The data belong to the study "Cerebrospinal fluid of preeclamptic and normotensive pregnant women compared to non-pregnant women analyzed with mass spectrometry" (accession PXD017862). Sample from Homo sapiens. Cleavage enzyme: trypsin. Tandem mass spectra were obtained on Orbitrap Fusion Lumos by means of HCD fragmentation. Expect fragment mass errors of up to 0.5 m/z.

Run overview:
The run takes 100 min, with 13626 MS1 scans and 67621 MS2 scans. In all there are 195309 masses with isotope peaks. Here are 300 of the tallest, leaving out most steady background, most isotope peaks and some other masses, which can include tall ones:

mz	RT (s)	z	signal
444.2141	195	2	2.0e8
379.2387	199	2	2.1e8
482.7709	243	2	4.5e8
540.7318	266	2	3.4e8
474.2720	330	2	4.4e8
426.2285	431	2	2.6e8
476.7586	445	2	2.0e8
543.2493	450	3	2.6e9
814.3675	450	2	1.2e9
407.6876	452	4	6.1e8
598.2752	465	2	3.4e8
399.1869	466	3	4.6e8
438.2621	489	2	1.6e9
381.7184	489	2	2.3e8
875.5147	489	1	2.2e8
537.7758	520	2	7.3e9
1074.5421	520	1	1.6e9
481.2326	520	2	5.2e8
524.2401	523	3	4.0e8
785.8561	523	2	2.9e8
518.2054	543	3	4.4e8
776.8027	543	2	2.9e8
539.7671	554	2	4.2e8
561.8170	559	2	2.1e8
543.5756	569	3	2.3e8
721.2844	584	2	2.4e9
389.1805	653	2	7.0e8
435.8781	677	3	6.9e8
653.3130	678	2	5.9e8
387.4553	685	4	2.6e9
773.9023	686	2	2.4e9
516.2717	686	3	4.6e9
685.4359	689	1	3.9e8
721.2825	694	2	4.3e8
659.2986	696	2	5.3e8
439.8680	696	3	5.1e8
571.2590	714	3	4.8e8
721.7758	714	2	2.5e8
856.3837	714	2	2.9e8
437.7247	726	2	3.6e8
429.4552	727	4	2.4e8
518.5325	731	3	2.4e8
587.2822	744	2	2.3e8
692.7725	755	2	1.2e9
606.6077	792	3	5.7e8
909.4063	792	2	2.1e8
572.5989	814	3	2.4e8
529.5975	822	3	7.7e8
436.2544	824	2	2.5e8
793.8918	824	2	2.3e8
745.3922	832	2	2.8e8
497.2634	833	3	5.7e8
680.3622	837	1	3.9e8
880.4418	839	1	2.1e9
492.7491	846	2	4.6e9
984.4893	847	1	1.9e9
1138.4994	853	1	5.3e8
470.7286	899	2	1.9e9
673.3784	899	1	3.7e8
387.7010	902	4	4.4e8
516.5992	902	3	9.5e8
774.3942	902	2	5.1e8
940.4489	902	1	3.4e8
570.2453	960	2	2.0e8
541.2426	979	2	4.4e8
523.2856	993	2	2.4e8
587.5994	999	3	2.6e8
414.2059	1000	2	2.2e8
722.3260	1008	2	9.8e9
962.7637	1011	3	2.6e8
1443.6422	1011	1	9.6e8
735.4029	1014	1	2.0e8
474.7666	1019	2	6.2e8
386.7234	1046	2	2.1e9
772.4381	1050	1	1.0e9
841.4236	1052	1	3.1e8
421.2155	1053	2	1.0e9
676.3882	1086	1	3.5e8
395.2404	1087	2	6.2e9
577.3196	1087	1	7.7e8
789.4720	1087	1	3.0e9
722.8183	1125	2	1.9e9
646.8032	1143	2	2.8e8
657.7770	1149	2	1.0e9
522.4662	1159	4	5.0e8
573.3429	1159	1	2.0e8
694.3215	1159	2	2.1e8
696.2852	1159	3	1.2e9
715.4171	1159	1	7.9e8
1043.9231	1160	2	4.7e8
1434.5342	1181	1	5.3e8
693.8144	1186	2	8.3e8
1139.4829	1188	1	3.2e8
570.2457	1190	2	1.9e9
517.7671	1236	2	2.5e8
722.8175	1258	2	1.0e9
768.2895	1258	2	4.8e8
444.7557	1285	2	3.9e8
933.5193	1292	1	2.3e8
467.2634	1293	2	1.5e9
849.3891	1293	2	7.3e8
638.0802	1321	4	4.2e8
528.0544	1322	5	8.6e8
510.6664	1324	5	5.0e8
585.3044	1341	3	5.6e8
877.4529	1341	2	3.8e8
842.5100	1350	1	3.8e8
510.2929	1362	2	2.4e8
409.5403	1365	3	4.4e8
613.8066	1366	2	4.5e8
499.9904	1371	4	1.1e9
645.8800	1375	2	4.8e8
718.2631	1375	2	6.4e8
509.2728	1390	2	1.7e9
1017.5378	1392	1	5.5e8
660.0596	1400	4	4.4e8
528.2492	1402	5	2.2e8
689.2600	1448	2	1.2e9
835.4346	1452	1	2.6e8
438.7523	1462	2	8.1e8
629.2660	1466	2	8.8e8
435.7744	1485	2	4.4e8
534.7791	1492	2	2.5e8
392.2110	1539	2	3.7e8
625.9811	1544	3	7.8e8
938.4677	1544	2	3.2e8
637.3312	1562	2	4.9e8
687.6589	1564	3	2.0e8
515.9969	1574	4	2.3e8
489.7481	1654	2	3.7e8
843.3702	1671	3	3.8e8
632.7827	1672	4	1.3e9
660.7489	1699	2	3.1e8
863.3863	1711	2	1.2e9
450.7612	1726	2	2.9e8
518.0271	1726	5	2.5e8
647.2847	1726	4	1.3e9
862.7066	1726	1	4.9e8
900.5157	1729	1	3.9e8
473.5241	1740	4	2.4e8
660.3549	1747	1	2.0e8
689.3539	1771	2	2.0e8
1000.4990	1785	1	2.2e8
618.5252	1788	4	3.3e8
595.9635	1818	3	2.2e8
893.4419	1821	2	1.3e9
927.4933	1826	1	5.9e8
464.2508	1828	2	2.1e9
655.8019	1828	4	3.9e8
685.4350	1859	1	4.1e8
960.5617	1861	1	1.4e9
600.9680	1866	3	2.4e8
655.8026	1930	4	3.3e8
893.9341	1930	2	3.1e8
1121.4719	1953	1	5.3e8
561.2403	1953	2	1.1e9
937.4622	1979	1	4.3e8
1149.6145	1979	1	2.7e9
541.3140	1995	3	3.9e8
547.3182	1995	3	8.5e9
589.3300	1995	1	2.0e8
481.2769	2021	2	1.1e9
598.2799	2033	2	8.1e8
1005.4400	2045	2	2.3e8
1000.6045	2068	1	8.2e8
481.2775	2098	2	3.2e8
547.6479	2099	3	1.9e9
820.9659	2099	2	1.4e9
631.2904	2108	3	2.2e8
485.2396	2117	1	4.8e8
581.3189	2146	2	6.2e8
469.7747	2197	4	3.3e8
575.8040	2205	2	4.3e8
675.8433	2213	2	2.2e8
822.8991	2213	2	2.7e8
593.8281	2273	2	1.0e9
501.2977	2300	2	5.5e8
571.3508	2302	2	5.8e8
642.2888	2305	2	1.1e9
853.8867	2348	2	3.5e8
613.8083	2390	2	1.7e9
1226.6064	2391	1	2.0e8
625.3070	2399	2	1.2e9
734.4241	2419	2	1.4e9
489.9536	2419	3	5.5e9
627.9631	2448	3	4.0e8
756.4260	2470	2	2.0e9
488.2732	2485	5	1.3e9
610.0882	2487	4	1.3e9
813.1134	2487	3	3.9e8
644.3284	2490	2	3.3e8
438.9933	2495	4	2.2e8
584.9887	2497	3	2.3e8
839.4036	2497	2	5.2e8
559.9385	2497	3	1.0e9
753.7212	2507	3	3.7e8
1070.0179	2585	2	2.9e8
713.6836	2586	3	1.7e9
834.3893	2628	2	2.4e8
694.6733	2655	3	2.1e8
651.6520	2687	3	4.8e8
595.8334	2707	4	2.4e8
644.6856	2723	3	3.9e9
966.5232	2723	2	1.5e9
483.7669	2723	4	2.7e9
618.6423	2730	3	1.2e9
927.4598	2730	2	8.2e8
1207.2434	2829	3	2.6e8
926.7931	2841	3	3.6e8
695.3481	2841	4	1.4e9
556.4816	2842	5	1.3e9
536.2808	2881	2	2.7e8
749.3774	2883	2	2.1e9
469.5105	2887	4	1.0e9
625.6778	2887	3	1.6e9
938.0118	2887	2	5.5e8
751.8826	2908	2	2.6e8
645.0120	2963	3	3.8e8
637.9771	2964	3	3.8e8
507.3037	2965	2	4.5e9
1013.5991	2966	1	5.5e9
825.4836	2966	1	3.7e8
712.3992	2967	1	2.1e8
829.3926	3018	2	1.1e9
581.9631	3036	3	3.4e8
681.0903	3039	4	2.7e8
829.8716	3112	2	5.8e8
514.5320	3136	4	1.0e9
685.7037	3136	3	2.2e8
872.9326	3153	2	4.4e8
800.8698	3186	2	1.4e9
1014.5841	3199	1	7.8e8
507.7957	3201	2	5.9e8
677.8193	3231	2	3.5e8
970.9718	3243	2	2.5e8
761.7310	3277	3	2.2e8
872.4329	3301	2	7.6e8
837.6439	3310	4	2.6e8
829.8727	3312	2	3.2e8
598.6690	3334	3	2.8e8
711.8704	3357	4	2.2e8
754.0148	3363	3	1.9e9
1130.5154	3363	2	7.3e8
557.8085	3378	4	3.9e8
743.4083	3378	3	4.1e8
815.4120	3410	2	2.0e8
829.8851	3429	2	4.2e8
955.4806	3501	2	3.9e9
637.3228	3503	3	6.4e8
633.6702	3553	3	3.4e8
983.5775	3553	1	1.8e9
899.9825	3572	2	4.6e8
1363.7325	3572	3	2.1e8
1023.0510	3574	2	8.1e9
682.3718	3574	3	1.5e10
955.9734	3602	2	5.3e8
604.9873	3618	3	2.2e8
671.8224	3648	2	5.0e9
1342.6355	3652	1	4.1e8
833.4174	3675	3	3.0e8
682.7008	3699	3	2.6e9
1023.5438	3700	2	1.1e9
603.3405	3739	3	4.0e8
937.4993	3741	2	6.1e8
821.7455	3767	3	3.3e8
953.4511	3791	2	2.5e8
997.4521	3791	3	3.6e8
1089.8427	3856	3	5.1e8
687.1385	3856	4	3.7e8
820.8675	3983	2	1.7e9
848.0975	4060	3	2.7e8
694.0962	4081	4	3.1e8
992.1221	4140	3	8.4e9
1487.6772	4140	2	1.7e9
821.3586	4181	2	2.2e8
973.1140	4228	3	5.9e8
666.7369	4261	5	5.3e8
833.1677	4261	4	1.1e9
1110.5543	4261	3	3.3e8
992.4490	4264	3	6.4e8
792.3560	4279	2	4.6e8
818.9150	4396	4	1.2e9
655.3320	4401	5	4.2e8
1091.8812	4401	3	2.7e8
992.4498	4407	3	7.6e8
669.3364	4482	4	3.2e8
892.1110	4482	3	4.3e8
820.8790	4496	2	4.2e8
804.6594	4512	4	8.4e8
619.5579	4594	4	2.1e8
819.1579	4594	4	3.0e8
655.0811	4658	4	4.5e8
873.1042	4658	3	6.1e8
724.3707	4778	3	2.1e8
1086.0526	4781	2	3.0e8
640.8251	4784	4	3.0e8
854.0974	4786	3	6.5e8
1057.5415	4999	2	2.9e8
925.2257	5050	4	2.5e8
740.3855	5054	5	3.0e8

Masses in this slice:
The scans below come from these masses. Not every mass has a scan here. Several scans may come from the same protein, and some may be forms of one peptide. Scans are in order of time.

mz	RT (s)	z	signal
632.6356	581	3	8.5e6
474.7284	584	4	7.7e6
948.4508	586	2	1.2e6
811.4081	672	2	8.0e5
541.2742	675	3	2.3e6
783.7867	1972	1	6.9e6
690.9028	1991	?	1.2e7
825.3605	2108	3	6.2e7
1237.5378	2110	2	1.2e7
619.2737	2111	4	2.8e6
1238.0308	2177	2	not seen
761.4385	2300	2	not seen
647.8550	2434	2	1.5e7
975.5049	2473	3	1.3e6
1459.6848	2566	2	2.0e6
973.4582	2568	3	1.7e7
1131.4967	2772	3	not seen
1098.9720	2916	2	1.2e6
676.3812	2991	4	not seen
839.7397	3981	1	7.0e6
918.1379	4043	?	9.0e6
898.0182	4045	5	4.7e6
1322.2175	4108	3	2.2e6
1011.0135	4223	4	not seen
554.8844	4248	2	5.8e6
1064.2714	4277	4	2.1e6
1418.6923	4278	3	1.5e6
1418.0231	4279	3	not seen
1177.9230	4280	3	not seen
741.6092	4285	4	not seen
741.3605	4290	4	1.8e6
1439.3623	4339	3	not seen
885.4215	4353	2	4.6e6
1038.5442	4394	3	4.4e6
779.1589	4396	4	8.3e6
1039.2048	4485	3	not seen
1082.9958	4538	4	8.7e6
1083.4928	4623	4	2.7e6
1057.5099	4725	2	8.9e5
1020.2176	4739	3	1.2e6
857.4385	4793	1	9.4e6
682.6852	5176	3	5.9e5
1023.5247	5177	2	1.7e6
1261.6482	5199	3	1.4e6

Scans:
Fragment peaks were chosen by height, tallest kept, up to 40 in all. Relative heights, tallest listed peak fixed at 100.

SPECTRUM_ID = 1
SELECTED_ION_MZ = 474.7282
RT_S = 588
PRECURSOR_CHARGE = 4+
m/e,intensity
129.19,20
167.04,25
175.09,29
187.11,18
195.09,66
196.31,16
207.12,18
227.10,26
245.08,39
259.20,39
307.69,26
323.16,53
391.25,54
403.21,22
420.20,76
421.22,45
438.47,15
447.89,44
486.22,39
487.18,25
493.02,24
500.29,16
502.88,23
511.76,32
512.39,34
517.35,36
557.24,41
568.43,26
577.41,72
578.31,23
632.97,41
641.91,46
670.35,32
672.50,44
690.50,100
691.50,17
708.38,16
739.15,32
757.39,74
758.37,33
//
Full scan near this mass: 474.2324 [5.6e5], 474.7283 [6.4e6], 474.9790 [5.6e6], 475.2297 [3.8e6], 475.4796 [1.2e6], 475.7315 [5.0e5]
What each peak is:
167.04  a2
175.09  y1
195.09  b2
259.20  b5 2+
307.69  b6 2+
323.16  b3
403.21  b4-NH3
420.20  b4
486.22  y4
500.29  b5-NH3 or b15 3+
502.88  y10-H2O 2+
511.76  y10 2+
517.35  b5
557.24  y5
577.41  y11 2+
641.91  y12 2+
670.35  y6
690.50  y13 2+
739.15  y14 2+
757.39  y7
758.37  y7 M+1
Best match: GHQPPPEMAGHSLASSHR - 0.99

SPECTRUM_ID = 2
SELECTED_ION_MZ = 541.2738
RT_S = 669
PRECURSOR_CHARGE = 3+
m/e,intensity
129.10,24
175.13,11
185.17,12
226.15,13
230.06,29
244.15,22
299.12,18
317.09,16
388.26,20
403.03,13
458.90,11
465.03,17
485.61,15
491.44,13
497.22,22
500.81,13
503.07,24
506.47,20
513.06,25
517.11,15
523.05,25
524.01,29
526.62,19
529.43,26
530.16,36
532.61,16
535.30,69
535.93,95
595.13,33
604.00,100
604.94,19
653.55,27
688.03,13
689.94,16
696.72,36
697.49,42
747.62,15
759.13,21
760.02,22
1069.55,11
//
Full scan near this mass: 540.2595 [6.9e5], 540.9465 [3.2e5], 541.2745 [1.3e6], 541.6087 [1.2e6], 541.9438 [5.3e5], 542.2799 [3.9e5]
What each peak is:
129.10  y1-H2O
226.15  y2-H2O
230.06  b2
244.15  y2
299.12  b3-H2O
317.09  b3
388.26  a4
403.03  y9 3+
465.03  y11 3+
503.07  y12 3+
513.06  b8 2+
604.00  y9 2+
653.55  y10 2+
688.03  y11-H2O 2+
689.94  b11 2+
696.72  y11 2+
1069.55  y8
Best match: DNSVHWERPQ(+0.98)KPK - 0.85

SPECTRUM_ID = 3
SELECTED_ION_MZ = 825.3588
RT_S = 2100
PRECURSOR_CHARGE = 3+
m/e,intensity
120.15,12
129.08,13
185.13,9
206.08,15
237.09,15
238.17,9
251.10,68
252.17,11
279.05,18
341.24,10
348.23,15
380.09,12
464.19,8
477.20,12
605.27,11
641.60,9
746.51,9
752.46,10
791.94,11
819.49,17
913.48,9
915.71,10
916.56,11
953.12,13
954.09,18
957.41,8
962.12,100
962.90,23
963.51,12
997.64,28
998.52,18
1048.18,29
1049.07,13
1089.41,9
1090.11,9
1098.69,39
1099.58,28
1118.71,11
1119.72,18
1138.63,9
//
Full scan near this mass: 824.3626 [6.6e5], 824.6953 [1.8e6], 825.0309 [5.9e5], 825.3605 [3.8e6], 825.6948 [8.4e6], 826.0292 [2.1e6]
What each peak is:
120.15  immonium F
129.08  y1-H2O
251.10  a2
279.05  b2
348.23  y3
380.09  b3
477.20  y4
605.27  y5
752.46  y6
791.94  y13 2+
819.49  precursor-H2O 3+
913.48  y15 2+
962.12  y16 2+
963.51  a9
997.64  y17 2+
1048.18  y18 2+
1089.41  y19-H2O 2+ or b10-NH3
1098.69  y19 2+
Best match: MFTTAPDQVDKEDEDFQESNK - 0.99

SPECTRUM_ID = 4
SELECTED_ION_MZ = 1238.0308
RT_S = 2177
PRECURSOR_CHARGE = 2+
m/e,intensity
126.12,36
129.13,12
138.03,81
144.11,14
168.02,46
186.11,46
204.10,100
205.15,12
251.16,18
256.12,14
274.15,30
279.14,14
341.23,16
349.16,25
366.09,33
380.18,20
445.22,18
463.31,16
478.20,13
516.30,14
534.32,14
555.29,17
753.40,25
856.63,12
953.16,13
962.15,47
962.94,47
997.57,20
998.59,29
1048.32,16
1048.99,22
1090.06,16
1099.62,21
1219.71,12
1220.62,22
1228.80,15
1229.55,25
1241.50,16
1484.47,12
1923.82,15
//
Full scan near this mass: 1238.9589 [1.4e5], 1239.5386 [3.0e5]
Against scan 3, this peptide measures about 0.99 Da heavier. Recurring here: scan 3's b2, b3, y16 2+ and y18 2+.
What each peak is:
129.13  y1-H2O
251.16  a2
279.14  b2
349.16  y3
380.18  b3
463.31  b4-H2O
478.20  y4
534.32  b5-H2O
753.40  y6
856.63  y14 2+
962.15  y16 2+
997.57  y8
1048.32  y18 2+
1090.06  y19-H2O 2+
1241.50  y10
1484.47  y12
1923.82  y16
Best match: MFTTAPDQVDKEDEDFQESN(+0.98)K - 0.95

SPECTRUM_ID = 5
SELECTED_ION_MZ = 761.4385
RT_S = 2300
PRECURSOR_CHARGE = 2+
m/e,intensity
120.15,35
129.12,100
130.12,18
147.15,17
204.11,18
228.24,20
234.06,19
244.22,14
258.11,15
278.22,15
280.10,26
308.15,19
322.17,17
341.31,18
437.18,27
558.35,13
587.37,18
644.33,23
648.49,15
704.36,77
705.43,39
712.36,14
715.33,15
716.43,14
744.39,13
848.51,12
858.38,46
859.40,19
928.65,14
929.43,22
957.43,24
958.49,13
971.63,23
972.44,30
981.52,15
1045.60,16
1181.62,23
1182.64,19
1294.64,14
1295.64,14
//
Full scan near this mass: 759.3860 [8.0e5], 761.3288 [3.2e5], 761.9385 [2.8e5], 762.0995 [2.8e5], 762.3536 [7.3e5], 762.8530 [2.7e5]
What each peak is:
129.12  y1-H2O
147.15  y1
228.24  b2
234.06  y2
341.31  b3
704.36  y6
705.43  y6 M+1
981.52  y8
1181.62  y10
1182.64  y10 M+1
1294.64  y11
1295.64  y11 M+1
Best match: VKITVNYPPYISK - 0.99

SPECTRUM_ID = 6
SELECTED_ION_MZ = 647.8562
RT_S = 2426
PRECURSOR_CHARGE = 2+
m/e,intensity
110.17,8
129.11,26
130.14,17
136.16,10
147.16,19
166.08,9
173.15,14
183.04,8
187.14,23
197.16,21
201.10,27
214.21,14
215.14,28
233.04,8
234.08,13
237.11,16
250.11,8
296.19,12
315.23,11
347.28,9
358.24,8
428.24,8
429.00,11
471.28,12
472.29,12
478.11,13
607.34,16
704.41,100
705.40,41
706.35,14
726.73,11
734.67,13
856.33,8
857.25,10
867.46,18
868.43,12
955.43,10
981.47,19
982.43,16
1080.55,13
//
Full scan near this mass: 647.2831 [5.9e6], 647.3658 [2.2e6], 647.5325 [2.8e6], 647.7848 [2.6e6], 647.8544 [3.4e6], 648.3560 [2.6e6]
Compared with scan 5, this peptide measures about 227.16 Da lighter. Recurring here: that scan's y1, y2, y6 and y8.
What each peak is:
129.11  y1-H2O
136.16  immonium Y
147.16  y1
187.14  a2
197.16  b2-H2O
215.14  b2
234.08  y2
296.19  b3-H2O
347.28  y3
428.24  b4
607.34  y5
704.41  y6
705.40  y6 M+1
867.46  y7
868.43  y7 M+1
981.47  y8
1080.55  y9
Best match: ITVNYPPYISK - 0.99

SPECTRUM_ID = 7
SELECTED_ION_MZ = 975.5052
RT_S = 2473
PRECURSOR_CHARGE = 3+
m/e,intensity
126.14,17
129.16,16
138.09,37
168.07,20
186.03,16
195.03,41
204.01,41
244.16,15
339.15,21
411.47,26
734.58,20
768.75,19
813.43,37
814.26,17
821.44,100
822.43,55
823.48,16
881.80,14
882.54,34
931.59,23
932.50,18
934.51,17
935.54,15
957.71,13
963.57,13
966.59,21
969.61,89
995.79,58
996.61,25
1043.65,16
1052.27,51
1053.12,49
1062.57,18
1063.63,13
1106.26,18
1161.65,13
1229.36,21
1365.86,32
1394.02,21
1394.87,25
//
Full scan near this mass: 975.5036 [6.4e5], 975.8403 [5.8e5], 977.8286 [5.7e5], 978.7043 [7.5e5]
What each peak is:
195.03  b2
339.15  b4
411.47  y8 2+
768.75  b15 2+
821.44  y8
822.43  y8 M+1
881.80  b17 2+ or y25 3+
931.59  b18 2+
934.51  y9
995.79  b19 2+
1052.27  b20 2+
1062.57  y10
1063.63  y10 M+1
1106.26  y20 2+
1161.65  y11
1394.02  y27 2+
Best match: HGSGESSAPLRVETQPEVQLPGPAPNLR selected as M+1 - 0.40

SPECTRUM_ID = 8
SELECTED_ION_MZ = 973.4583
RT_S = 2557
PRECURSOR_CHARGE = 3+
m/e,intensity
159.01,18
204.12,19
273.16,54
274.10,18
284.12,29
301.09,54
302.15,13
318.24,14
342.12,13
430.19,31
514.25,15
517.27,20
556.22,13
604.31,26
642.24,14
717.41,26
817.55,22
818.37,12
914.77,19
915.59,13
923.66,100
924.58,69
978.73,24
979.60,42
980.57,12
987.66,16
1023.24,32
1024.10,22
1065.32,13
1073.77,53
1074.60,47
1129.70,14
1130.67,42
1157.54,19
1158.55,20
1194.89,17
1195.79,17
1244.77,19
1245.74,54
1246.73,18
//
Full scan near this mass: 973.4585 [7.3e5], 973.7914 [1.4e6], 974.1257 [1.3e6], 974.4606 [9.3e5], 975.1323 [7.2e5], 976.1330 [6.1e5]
What each peak is:
159.01  immonium W
204.12  y2
273.16  a2
284.12  b2-NH3
301.09  b2
318.24  y3
430.19  b3
514.25  b4-NH3
517.27  y6
604.31  y7
642.24  b5-H2O
717.41  y8
817.55  y17 2+
923.66  y19 2+
987.66  y20 2+
1023.24  y21 2+
1073.77  y22 2+
1194.89  y24 2+
Best match: NWETEITAQPDGGKTENC(+57.02)AVLSGAANGK - 0.90

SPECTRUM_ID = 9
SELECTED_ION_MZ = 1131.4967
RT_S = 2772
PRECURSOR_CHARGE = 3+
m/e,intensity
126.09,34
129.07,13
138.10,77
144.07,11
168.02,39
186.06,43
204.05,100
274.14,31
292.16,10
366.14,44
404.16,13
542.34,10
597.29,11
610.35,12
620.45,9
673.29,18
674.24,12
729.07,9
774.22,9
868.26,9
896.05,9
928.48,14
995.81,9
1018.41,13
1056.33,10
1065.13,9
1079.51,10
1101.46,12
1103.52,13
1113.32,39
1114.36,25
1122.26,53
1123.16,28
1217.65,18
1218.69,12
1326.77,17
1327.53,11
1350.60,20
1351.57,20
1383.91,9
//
What each peak is:
129.07  y1-H2O
144.07  a3
186.06  b5 2+
404.16  y3
610.35  b8-NH3
673.29  y6
995.81  y18 2+
1079.51  y19-H2O 2+
1101.46  b22 2+ or a13
1217.65  y22 2+
1326.77  y24 2+
1351.57  b27-NH3 2+ or b27-H2O 2+
Best match: GGGQAANALAFGNSWQ(+0.98)EETRPGC(+57.02)GATEPGDC(+57.02)PK selected as M+1 - 0.25 or GGGQAANALAFGN(+0.98)SWQEETRPGC(+57.02)GATEPGDC(+57.02)PK selected as M+1 - 0.15

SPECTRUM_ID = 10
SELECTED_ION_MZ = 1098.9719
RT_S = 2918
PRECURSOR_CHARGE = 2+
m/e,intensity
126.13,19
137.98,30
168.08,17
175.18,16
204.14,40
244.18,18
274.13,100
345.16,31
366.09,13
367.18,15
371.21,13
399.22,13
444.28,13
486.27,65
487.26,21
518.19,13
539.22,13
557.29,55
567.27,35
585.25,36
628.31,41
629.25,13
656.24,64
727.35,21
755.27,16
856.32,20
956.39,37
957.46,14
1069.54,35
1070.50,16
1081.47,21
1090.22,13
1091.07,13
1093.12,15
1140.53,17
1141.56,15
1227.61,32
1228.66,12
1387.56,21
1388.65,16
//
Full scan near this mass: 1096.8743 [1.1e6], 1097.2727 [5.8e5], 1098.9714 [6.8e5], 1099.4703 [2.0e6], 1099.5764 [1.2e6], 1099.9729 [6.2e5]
What each peak is:
175.18  y1
274.13  y2
371.21  y3-H2O or b4-H2O
486.27  y4
487.26  y4 M+1
518.19  b5
539.22  y5-H2O
557.29  y5
628.31  y6
629.25  y6 M+1
727.35  y7
956.39  y9
957.46  y9 M+1
1069.54  y10
1070.50  y10 M+1
1090.22  precursor-H2O 2+
1140.53  y11
1141.56  y11 M+1
1227.61  y12
1228.66  y12 M+1
1387.56  y13
1388.65  y13 M+1
Best match: DQ(+0.98)SGEYEC(+57.02)SALNDVAAPDVR - 0.60 or DQSGEYEC(+57.02)SALN(+0.98)DVAAPDVR - 0.05

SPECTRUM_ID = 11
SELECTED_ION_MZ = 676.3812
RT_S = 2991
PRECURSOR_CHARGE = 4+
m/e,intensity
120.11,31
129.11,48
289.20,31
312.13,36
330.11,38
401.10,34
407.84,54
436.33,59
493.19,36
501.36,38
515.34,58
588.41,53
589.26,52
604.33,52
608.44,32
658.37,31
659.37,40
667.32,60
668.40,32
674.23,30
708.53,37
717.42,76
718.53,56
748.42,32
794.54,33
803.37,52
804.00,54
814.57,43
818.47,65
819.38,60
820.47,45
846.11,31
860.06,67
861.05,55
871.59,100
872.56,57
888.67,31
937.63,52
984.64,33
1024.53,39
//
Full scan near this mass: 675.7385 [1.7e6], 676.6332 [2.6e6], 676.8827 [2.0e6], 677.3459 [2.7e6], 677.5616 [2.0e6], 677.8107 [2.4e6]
What each peak is:
129.11  y1-H2O
501.36  b4
604.33  y5
717.42  y6
803.37  b15 2+
814.57  y7
860.06  b16 2+
871.59  y8
872.56  y8 M+1
937.63  b8
984.64  y9
Best match: IYHSHIDAPKDIASGLIGPLIICKK - 0.90

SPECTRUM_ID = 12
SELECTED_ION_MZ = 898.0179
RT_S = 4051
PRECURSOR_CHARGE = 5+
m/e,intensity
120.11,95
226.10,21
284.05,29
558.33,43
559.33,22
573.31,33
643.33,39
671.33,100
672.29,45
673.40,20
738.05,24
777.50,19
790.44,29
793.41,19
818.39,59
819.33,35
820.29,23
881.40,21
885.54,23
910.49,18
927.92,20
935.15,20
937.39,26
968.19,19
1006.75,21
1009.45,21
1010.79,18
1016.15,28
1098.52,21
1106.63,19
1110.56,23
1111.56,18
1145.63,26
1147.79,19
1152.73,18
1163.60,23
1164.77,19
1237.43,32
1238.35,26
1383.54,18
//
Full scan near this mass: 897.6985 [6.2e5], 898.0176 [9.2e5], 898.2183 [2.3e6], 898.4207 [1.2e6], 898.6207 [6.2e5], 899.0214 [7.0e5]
What each peak is:
120.11  immonium F
558.33  b5
643.33  a6
671.33  b6
672.29  b6 M+1
790.44  a7
793.41  y7
818.39  b7
819.33  b7 M+1
937.39  y16 2+
1009.45  y9
1016.15  y18 2+
1110.56  y10
1111.56  y10 M+1
1163.60  b20 2+
1237.43  y22 2+
1383.54  y12
Best match: RDTANLFPQTSLTLHMWPDTEGTFNVEC(+57.02)LTTDHYTGGMK selected as M+1 - 0.80

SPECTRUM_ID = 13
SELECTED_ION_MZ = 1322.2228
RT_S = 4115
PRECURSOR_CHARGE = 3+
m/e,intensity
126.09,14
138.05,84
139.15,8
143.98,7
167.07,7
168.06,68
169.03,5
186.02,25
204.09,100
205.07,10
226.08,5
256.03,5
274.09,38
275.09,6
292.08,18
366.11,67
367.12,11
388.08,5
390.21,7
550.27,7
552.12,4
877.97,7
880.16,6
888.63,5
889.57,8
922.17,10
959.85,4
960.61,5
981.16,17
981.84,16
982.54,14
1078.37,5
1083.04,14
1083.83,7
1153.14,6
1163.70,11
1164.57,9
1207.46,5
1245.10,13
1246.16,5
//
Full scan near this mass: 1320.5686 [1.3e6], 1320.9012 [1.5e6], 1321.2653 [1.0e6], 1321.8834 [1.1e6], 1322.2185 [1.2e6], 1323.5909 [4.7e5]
What each peak is: no ion series assigned
Best match: unassigned

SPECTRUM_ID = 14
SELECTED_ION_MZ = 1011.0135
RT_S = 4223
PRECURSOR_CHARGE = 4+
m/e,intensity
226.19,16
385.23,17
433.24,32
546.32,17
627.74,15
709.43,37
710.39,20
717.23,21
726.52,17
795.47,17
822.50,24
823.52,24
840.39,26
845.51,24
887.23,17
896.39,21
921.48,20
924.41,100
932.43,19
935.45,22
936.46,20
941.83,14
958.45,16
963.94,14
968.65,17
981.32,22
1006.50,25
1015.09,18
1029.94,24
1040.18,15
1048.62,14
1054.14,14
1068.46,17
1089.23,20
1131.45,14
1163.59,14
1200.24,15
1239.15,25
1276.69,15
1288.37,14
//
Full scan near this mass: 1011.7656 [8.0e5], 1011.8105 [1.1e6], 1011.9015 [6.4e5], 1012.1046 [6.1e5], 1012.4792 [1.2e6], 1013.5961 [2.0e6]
What each peak is:
433.24  y4
546.32  y5
709.43  y6
710.39  y6 M+1
726.52  b13 2+
822.50  y7
840.39  b8 or b15 2+
924.41  b16-H2O 2+
935.45  y8
1015.09  b17 2+
1048.62  y9
1239.15  y21 2+ or b21-H2O 2+
1276.69  b22 2+
Best match: SSQSLLHSNGYNYLDWYLQKPGQSPQLLIYLGSNR selected as M+1 - 0.85

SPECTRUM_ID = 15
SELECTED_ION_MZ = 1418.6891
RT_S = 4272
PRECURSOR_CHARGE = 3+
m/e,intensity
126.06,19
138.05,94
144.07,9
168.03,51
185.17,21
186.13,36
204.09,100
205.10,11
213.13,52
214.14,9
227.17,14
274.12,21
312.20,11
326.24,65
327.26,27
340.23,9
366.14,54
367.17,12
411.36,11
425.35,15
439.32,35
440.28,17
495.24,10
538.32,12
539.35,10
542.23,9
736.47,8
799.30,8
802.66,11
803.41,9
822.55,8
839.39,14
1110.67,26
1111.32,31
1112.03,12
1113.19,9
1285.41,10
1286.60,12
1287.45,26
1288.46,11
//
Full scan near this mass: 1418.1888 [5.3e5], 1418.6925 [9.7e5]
What each peak is:
185.17  a2
213.13  b2
227.17  y2-NH3
326.24  b3
411.36  a4
439.32  b4
495.24  y4
538.32  b5
736.47  b7-NH3
822.55  a8
839.39  y7
1286.60  y11
Best match: VIILVNTPTQ(+0.98)YSIMIQNVDVYDEGPYTC(+57.02)SVQTDNHPK selected as M+1 - 0.75 or VIILVNTPTQYSIMIQNVDVYDEGPYTC(+57.02)SVQ(+0.98)TDNHPK selected as M+1 - 0.10

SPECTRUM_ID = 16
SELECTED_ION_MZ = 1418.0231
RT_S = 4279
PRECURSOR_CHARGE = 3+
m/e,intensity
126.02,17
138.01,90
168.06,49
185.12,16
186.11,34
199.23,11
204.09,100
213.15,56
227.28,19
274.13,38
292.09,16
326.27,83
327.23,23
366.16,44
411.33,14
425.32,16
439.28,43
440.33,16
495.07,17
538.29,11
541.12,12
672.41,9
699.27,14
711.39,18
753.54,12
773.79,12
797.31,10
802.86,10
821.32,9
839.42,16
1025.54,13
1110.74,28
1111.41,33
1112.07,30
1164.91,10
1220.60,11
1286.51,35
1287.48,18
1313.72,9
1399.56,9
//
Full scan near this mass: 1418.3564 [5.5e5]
What each peak is:
185.12  a2
213.15  b2
326.27  b3
411.33  a4
439.28  b4
440.33  b4 M+1
538.29  b5
711.39  y6
753.54  b7
773.79  y13 2+
802.86  y14 2+
821.32  y7-H2O
839.42  y7
1025.54  y9
1286.51  y11
1287.48  y11 M+1
Best match: VIILVNTPTQYSIMIQNVDVYDEGPYTC(+57.02)SVQTDNHPK - 0.90

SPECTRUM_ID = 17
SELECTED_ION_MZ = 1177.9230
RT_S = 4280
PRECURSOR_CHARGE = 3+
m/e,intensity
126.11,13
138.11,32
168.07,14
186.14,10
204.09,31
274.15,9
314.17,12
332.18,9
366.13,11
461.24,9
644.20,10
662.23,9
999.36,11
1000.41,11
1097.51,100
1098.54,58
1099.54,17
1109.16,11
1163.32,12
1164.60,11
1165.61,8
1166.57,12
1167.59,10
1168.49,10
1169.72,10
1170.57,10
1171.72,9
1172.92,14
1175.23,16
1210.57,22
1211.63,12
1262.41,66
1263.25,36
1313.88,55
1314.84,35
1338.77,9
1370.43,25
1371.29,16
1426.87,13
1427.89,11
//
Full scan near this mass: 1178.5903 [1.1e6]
What each peak is:
314.17  b3-H2O
332.18  b3
461.24  b4-H2O
662.23  b6-H2O
999.36  y18 2+
1097.51  y10
1098.54  y10 M+1
1210.57  y11
1211.63  y11 M+1
1262.41  y24 2+
1313.88  y25 2+
1338.77  y12
1370.43  y26 2+
1426.87  y27 2+
Best match: ETTFNSLLCPSGGEVSEELSLKLPPNVVEESAR - 0.90

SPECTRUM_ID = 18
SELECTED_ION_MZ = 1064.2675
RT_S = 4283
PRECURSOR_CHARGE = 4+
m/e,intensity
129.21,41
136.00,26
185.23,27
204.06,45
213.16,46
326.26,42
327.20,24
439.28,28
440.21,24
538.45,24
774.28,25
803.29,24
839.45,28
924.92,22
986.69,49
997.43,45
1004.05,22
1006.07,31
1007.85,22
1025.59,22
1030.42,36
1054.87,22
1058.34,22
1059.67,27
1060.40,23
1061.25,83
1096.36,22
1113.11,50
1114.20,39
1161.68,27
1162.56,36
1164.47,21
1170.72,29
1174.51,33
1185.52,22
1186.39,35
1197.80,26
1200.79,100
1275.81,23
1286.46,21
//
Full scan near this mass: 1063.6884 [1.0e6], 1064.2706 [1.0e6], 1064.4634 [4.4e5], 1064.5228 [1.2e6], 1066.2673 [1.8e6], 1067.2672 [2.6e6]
What each peak is:
129.21  y1-H2O
136.00  immonium Y
185.23  a2
213.16  b2
326.26  b3
439.28  b4
538.45  b5
839.45  y7
1006.07  y17 2+ or b18-H2O 2+
1025.59  y9
1059.67  precursor-H2O 4+
1113.11  y19 2+
1162.56  y20 2+
1185.52  y10
1286.46  y11
Best match: VIILVNTPTQYSIMIQN(+0.98)VDVYDEGPYTC(+57.02)SVQTDNHPK selected as M+1 - 0.70 or VIILVNTPTQ(+0.98)YSIMIQNVDVYDEGPYTC(+57.02)SVQTDNHPK selected as M+1 - 0.20

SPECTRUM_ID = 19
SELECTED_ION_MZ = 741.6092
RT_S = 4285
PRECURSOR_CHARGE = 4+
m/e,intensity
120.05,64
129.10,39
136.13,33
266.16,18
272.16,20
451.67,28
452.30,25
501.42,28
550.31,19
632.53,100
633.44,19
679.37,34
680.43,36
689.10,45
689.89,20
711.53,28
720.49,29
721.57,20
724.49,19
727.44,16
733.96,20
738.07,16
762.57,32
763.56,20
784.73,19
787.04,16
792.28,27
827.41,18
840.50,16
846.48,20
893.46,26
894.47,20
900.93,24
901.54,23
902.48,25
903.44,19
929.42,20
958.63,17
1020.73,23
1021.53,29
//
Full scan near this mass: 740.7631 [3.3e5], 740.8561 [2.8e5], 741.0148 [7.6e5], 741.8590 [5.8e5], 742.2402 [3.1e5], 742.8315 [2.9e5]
What each peak is:
120.05  immonium F
136.13  immonium Y
266.16  a2
272.16  y2
451.67  b8 2+
501.42  b9 2+
550.31  y4
632.53  b11 2+
679.37  y5
689.10  b12 2+
711.53  y12-H2O 2+
720.49  y12 2+
724.49  b19 3+
762.57  b13 2+
792.28  y6
893.46  y7
902.48  b8
1021.53  y8
Best match: HRGVYSSDVFDIFPGTYQTLEMFPR selected as M+1 - 0.90

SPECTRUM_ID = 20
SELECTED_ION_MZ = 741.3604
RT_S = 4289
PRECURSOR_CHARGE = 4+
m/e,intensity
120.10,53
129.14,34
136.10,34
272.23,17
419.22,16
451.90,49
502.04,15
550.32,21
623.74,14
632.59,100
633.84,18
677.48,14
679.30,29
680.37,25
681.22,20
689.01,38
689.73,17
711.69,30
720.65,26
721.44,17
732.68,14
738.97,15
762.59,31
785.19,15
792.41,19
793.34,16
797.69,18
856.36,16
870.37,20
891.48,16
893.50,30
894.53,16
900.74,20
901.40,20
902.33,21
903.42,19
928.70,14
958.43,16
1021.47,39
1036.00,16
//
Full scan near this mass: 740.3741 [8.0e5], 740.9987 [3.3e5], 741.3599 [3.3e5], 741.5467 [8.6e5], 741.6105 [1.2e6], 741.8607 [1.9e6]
What each peak is:
120.10  immonium F
136.10  immonium Y
272.23  y2
419.22  y3
451.90  b8 2+
550.32  y4
632.59  b11 2+
679.30  y5
689.01  b12 2+
720.65  y12 2+
762.59  b13 2+
792.41  y6
893.50  y7
894.53  y7 M+1
902.33  b8
1021.47  y8
Best match: HRGVYSSDVFDIFPGTYQTLEMFPR - 0.90

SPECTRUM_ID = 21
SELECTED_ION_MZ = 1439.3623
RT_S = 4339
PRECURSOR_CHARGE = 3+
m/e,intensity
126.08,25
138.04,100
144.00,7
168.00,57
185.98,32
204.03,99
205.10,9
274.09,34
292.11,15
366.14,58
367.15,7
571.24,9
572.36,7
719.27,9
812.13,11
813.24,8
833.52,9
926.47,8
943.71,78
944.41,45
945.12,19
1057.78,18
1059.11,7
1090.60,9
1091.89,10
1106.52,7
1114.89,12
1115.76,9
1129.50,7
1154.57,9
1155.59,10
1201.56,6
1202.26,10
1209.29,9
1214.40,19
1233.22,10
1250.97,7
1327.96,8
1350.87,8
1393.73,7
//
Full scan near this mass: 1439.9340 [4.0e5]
What each peak is:
812.13  b7
833.52  y7
926.47  b8
943.71  y16 2+
1057.78  y18 2+
1091.89  b20-H2O 2+ or b20-NH3 2+
1114.89  y19 2+
1154.57  b10
1201.56  y21 2+
1214.40  b22 2+
1250.97  y22 2+
1327.96  b24 2+
1350.87  y24 2+
Best match: MSDEIVHNLDGC(+57.02)EISLVGDDLDPERESLLLDTTSLQQR selected as M+3 - 0.90

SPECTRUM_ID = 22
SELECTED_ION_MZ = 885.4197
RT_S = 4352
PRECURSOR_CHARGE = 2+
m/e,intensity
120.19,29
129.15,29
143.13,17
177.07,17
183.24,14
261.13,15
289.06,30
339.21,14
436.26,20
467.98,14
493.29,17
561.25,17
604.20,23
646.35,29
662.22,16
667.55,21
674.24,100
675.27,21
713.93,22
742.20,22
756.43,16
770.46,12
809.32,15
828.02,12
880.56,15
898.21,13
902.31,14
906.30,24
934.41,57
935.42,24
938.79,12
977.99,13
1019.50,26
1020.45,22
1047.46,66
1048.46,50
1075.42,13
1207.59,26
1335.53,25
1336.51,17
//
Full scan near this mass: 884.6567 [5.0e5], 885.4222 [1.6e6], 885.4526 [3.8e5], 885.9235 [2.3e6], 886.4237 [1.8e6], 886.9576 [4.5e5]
What each peak is:
120.19  immonium F
289.06  a2
561.25  b4
646.35  a5
674.24  b5
675.27  b5 M+1
770.46  b12 2+
934.41  b7
935.42  b7 M+1
1019.50  a8
1047.46  b8
1048.46  b8 M+1
1207.59  b9
1335.53  b10
1336.51  b10 M+1
Best match: C(+57.02)RDQ(+0.98)LPYIC(+57.02)QFGIV - 0.90

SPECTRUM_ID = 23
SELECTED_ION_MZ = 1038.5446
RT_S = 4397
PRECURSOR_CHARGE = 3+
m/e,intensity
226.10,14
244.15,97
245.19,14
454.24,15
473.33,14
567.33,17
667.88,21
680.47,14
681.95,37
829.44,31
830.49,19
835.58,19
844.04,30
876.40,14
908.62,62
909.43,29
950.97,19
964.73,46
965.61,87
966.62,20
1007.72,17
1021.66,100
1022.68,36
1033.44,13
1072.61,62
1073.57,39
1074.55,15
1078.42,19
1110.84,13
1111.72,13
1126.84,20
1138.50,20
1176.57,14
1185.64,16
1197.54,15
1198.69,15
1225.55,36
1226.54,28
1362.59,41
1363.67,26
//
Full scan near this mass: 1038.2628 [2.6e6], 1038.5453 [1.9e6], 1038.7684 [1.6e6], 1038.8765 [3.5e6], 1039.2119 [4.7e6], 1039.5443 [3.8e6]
What each peak is:
226.10  y2-H2O
244.15  y2
681.95  b11 2+
844.04  b14 2+
876.40  y15 2+ or b22 3+
908.62  b15 2+
964.73  b16 2+
1021.66  b17 2+
1072.61  y9
1073.57  y9 M+1
1078.42  b9
1126.84  b19 2+
1176.57  b20 2+
1185.64  y10
1197.54  y20 2+ or a10
1225.55  b10
1226.54  b10 M+1
1362.59  b11
1363.67  b11 M+1
Best match: FRVVSMDENFHPLNELIPLVYIQDPK - 0.99

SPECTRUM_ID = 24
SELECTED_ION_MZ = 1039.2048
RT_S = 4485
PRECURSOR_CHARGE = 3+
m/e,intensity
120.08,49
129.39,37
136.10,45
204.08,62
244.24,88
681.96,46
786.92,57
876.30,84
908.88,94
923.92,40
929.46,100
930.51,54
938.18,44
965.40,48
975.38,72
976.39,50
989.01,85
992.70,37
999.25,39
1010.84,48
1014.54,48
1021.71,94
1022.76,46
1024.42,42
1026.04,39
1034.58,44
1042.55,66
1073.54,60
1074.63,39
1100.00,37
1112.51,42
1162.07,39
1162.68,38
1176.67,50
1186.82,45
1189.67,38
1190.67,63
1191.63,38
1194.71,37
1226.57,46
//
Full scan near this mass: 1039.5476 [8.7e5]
What each peak is:
120.08  immonium F
136.10  immonium Y
244.24  y2
681.96  b17 3+
908.88  b15 2+
938.18  y24 3+
965.40  b16 2+
975.38  y8
976.39  y8 M+1
1176.67  b20 2+
1226.57  b10
Best match: FRVVSMDEN(+0.98)FHPLNELIPLVYIQDPK selected as M+1 - 0.35

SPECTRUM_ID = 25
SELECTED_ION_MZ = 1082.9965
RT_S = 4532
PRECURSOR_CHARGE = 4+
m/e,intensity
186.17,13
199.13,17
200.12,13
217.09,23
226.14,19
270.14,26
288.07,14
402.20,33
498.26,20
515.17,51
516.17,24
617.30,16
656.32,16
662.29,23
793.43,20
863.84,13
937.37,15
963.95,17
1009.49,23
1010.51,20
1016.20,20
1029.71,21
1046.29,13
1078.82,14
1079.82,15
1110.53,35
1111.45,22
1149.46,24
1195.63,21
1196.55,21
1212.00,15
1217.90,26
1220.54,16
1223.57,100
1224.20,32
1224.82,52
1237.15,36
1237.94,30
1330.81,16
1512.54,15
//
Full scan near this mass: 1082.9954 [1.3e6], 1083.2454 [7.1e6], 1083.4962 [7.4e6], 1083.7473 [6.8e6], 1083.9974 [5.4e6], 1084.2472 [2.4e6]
What each peak is:
199.13  b2-H2O
217.09  b2
270.14  b3-H2O
288.07  b3
402.20  b4
498.26  b5-NH3
515.17  b5
516.17  b5 M+1
656.32  y6
662.29  b6
793.43  y7
1009.49  y9
1016.20  y18 2+
1078.82  precursor-H2O 4+
1110.53  y10
1111.45  y10 M+1
1220.54  b22-NH3 2+ or b22-H2O 2+
1223.57  y11
1237.15  y22 2+
1512.54  y13
Best match: DTANLFPQTSLTLHMWPDTEGTFNVEC(+57.02)LTTDHYTGGMK - 0.90

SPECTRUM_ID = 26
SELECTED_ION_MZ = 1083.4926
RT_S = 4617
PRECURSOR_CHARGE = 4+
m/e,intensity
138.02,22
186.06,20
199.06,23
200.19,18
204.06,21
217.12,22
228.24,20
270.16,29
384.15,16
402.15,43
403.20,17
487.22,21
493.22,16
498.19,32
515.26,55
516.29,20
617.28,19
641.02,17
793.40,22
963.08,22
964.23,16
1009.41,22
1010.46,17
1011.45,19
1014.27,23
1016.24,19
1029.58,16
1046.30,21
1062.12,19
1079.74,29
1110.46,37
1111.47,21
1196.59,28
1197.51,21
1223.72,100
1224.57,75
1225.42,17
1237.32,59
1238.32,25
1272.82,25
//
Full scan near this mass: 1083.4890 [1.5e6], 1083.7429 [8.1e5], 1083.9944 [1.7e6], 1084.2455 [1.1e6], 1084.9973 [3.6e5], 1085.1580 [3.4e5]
What each peak is:
199.06  b2-H2O
217.12  b2
270.16  b3-H2O
384.15  b4-H2O
402.15  b4
487.22  a5
493.22  y5
498.19  b5-NH3
515.26  b5
516.29  b5 M+1
793.40  y7
1009.41  y9
1010.46  y9 M+1
1110.46  y10
1111.47  y10 M+1
1223.72  y11 or y32 3+
1237.32  y22 2+
1272.82  y33 3+
Best match: DTANLFPQTSLTLHMWPDTEGTFN(+0.98)VEC(+57.02)LTTDHYTGGMK selected as M+1 - 0.75 or DTANLFPQ(+0.98)TSLTLHMWPDTEGTFNVEC(+57.02)LTTDHYTGGMK selected as M+1 - 0.15

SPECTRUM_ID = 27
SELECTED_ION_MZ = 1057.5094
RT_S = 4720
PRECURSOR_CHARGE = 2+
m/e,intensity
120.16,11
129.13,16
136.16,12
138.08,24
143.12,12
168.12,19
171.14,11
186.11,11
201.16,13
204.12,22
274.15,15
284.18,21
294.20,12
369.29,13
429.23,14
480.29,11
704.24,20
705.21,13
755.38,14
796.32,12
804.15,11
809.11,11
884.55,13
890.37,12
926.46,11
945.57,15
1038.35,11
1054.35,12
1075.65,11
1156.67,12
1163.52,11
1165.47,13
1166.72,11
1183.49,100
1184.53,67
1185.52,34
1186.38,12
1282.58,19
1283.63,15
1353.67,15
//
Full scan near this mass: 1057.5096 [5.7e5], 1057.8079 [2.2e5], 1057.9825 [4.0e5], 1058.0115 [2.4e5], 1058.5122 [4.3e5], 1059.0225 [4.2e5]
What each peak is:
120.16  immonium F
129.13  y1-H2O
143.12  a2
171.14  b2
284.18  b3
294.20  y2
480.29  y3
755.38  y5
884.55  y6
1165.47  y9-H2O
1183.49  y9
1184.53  y9 M+1
1282.58  y10
1283.63  y10 M+1
1353.67  y11
Best match: GILSCEASAVPMAEFQWFK - 0.99

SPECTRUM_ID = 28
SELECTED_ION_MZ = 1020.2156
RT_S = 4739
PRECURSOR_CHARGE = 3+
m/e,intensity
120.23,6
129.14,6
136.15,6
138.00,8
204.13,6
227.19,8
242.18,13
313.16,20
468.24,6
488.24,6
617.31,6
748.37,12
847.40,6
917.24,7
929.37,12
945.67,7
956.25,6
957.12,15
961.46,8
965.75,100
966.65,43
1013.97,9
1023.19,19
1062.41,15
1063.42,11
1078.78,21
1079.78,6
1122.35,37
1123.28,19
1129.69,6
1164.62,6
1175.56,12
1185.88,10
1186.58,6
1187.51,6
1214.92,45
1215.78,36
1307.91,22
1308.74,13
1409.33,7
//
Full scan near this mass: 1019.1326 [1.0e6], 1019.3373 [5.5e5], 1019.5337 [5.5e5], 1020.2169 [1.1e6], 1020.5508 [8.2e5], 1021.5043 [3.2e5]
What each peak is:
120.23  immonium F
242.18  b2
313.16  b3
917.24  y17 2+
965.75  y18 2+
1013.97  precursor-H2O 3+
1078.78  y20 2+
1122.35  y21 2+
1186.58  y22 2+
1214.92  y23 2+ or y11
1307.91  y24 2+
Best match: LQAMWGQSLLPPVSTSFTTGGLRIPFPR selected as M+1 - 0.25 or LQAMWGQ(+0.98)SLLPPVSTSFTTGGLRIPFPR - 0.10

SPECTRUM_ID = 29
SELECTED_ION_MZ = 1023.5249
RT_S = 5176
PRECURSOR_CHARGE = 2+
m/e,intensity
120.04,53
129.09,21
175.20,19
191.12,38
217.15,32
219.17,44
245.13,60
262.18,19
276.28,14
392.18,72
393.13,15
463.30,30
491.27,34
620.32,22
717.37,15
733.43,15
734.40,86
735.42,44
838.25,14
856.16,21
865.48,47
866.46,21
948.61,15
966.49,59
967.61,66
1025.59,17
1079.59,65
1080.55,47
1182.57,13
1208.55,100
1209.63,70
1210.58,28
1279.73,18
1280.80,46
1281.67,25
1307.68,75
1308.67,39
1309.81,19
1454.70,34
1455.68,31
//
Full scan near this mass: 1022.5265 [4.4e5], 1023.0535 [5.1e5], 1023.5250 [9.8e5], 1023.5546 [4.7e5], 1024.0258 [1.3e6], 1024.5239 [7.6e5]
What each peak is:
120.04  immonium F
175.20  y1
191.12  a2
219.17  b2
620.32  y5-NH3
717.37  y6-NH3
734.40  y6
735.42  y6 M+1
838.25  b7
865.48  y7
866.46  y7 M+1
966.49  y8
1079.59  y9
1208.55  y10
1209.63  y10 M+1
1307.68  y11
1308.67  y11 M+1
1454.70  y12
1455.68  y12 M+1
Best match: AFQ(+0.98)PFFVELTMPYSVIR - 0.90

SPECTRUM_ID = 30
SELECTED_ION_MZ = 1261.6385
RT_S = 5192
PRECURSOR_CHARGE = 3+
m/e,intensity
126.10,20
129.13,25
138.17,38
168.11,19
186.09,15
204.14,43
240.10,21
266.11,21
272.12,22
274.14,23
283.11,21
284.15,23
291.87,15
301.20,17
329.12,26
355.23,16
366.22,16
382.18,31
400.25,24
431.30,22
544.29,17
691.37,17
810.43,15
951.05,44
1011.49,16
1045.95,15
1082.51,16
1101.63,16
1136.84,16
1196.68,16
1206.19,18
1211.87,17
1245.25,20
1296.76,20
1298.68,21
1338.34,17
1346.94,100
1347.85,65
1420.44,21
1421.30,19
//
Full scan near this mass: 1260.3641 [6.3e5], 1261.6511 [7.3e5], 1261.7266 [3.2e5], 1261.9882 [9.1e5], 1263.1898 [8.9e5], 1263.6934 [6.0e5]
What each peak is:
240.10  b3-H2O
272.12  y2
291.87  y4 2+
301.20  a4
329.12  b4
382.18  b5-H2O
400.25  b5
810.43  y6
1196.68  y9
1298.68  y23 2+
1338.34  y24-H2O 2+
1346.94  y24 2+
1420.44  y25 2+
Best match: GTVAAPSVFIFPPSDEQ(+0.98)LKSGTASVVC(+57.02)LLNNFYPR - 0.50 or GTVAAPSVFIFPPSDEQLKSGTASVVC(+57.02)LLNNFYPR selected as M+1 - 0.05

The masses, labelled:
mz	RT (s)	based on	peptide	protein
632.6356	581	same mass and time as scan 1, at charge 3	GHQPPPEMAGHSLASSHR	CLSTN3
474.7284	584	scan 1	GHQPPPEMAGHSLASSHR	CLSTN3
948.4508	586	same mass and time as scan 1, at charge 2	GHQPPPEMAGHSLASSHR	CLSTN3
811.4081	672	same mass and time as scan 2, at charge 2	DNSVHWERPQ(+0.98)KPK	A2M
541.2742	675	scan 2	DNSVHWERPQ(+0.98)KPK	A2M
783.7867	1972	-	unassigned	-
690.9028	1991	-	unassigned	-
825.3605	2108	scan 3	MFTTAPDQVDKEDEDFQESNK	CP
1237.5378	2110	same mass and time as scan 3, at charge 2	MFTTAPDQVDKEDEDFQESNK	CP
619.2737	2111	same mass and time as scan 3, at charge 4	MFTTAPDQVDKEDEDFQESNK	CP
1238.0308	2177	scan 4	MFTTAPDQVDKEDEDFQESN(+0.98)K	CP
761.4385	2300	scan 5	VKITVNYPPYISK	OPCML
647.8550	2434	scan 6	ITVNYPPYISK	OPCML
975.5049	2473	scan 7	HGSGESSAPLRVETQPEVQLPGPAPNLR selected as M+1 (only a guess)	NEO1, if the peptide is right
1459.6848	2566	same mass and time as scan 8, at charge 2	NWETEITAQPDGGKTENC(+57.02)AVLSGAANGK	CLEC3B
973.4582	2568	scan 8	NWETEITAQPDGGKTENC(+57.02)AVLSGAANGK	CLEC3B
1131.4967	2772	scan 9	GGGQAANALAFGNSWQ(+0.98)EETRPGC(+57.02)GATEPGDC(+57.02)PK selected as M+1 (only a guess)	FCGBP, if the peptide is right
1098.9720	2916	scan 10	DQ(+0.98)SGEYEC(+57.02)SALNDVAAPDVR (uncertain)	OPCML, if the peptide is right
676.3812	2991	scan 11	IYHSHIDAPKDIASGLIGPLIICKK	CP
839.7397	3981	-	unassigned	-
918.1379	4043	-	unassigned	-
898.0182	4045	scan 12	RDTANLFPQTSLTLHMWPDTEGTFNVEC(+57.02)LTTDHYTGGMK selected as M+1 (uncertain)	CP, if the peptide is right
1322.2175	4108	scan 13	unassigned	-
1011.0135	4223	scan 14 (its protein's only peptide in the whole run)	SSQSLLHSNGYNYLDWYLQKPGQSPQLLIYLGSNR selected as M+1	IGKV2D-28 (rests on one peptide)
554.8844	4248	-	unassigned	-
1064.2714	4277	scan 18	VIILVNTPTQYSIMIQN(+0.98)VDVYDEGPYTC(+57.02)SVQTDNHPK selected as M+1 (uncertain)	OPCML
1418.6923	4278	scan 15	VIILVNTPTQ(+0.98)YSIMIQNVDVYDEGPYTC(+57.02)SVQTDNHPK selected as M+1 (uncertain)	OPCML
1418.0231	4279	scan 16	VIILVNTPTQYSIMIQNVDVYDEGPYTC(+57.02)SVQTDNHPK	OPCML
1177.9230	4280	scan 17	ETTFNSLLCPSGGEVSEELSLKLPPNVVEESAR	A2M
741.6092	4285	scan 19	HRGVYSSDVFDIFPGTYQTLEMFPR selected as M+1	CP
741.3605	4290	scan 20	HRGVYSSDVFDIFPGTYQTLEMFPR	CP
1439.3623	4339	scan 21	MSDEIVHNLDGC(+57.02)EISLVGDDLDPERESLLLDTTSLQQR selected as M+3	CLSTN3
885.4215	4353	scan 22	C(+57.02)RDQ(+0.98)LPYIC(+57.02)QFGIV	CLEC3B
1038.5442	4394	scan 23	FRVVSMDENFHPLNELIPLVYIQDPK	A2M
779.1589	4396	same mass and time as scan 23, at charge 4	FRVVSMDENFHPLNELIPLVYIQDPK	A2M
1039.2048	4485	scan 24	FRVVSMDEN(+0.98)FHPLNELIPLVYIQDPK selected as M+1 (only a guess)	A2M, if the peptide is right
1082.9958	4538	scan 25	DTANLFPQTSLTLHMWPDTEGTFNVEC(+57.02)LTTDHYTGGMK	CP
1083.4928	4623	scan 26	DTANLFPQTSLTLHMWPDTEGTFN(+0.98)VEC(+57.02)LTTDHYTGGMK selected as M+1 (uncertain)	CP
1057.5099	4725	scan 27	GILSCEASAVPMAEFQWFK	OPCML
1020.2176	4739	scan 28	LQAMWGQSLLPPVSTSFTTGGLRIPFPR selected as M+1 (only a guess)	TNXB, if the peptide is right
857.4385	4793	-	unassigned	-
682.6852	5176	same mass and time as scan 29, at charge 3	AFQ(+0.98)PFFVELTMPYSVIR	A2M (or a close relative)
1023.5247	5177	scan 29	AFQ(+0.98)PFFVELTMPYSVIR	A2M (or a close relative)
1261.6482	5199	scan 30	GTVAAPSVFIFPPSDEQ(+0.98)LKSGTASVVC(+57.02)LLNNFYPR (uncertain)	Immunoglobulin kappa light chain (P0DOX7), if the peptide is right

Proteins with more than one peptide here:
- Scans 1 and 21: 2 peptides of Calsyntenin-3 (CLSTN3, Q9BQT9). These scans cover residues 697-734 and 823-840 of its 956 residues.
- Scans 2, 17, 23 and 29: 4 peptides of Alpha-2-macroglobulin (A2M, P01023). These scans cover residues 146-171, 788-804, 913-945 and 1178-1190 of its 1474 residues. 1 of the peptides could also come from a close relative. Scan 24 may belong here too.
- Scans 3, 4, 11, 19, 20, 25 and 26: 4 peptides of Ceruloplasmin (CP, P00450). These scans cover residues 178-202, 599-619, 673-710 and 1007-1031 of its 1065 residues. Scan 12 may belong here too.
- Scans 5, 6, 15, 16, 18 and 27: 4 peptides of Opioid-binding protein/cell adhesion molecule (OPCML, Q14982). These scans cover residues 88-124, 216-228 and 240-258 of its 345 residues. Scan 10 may belong here too.
- Scans 8 and 22: 2 peptides of Tetranectin (CLEC3B, P05452). These scans cover residues 156-183 and 189-202 of its 202 residues.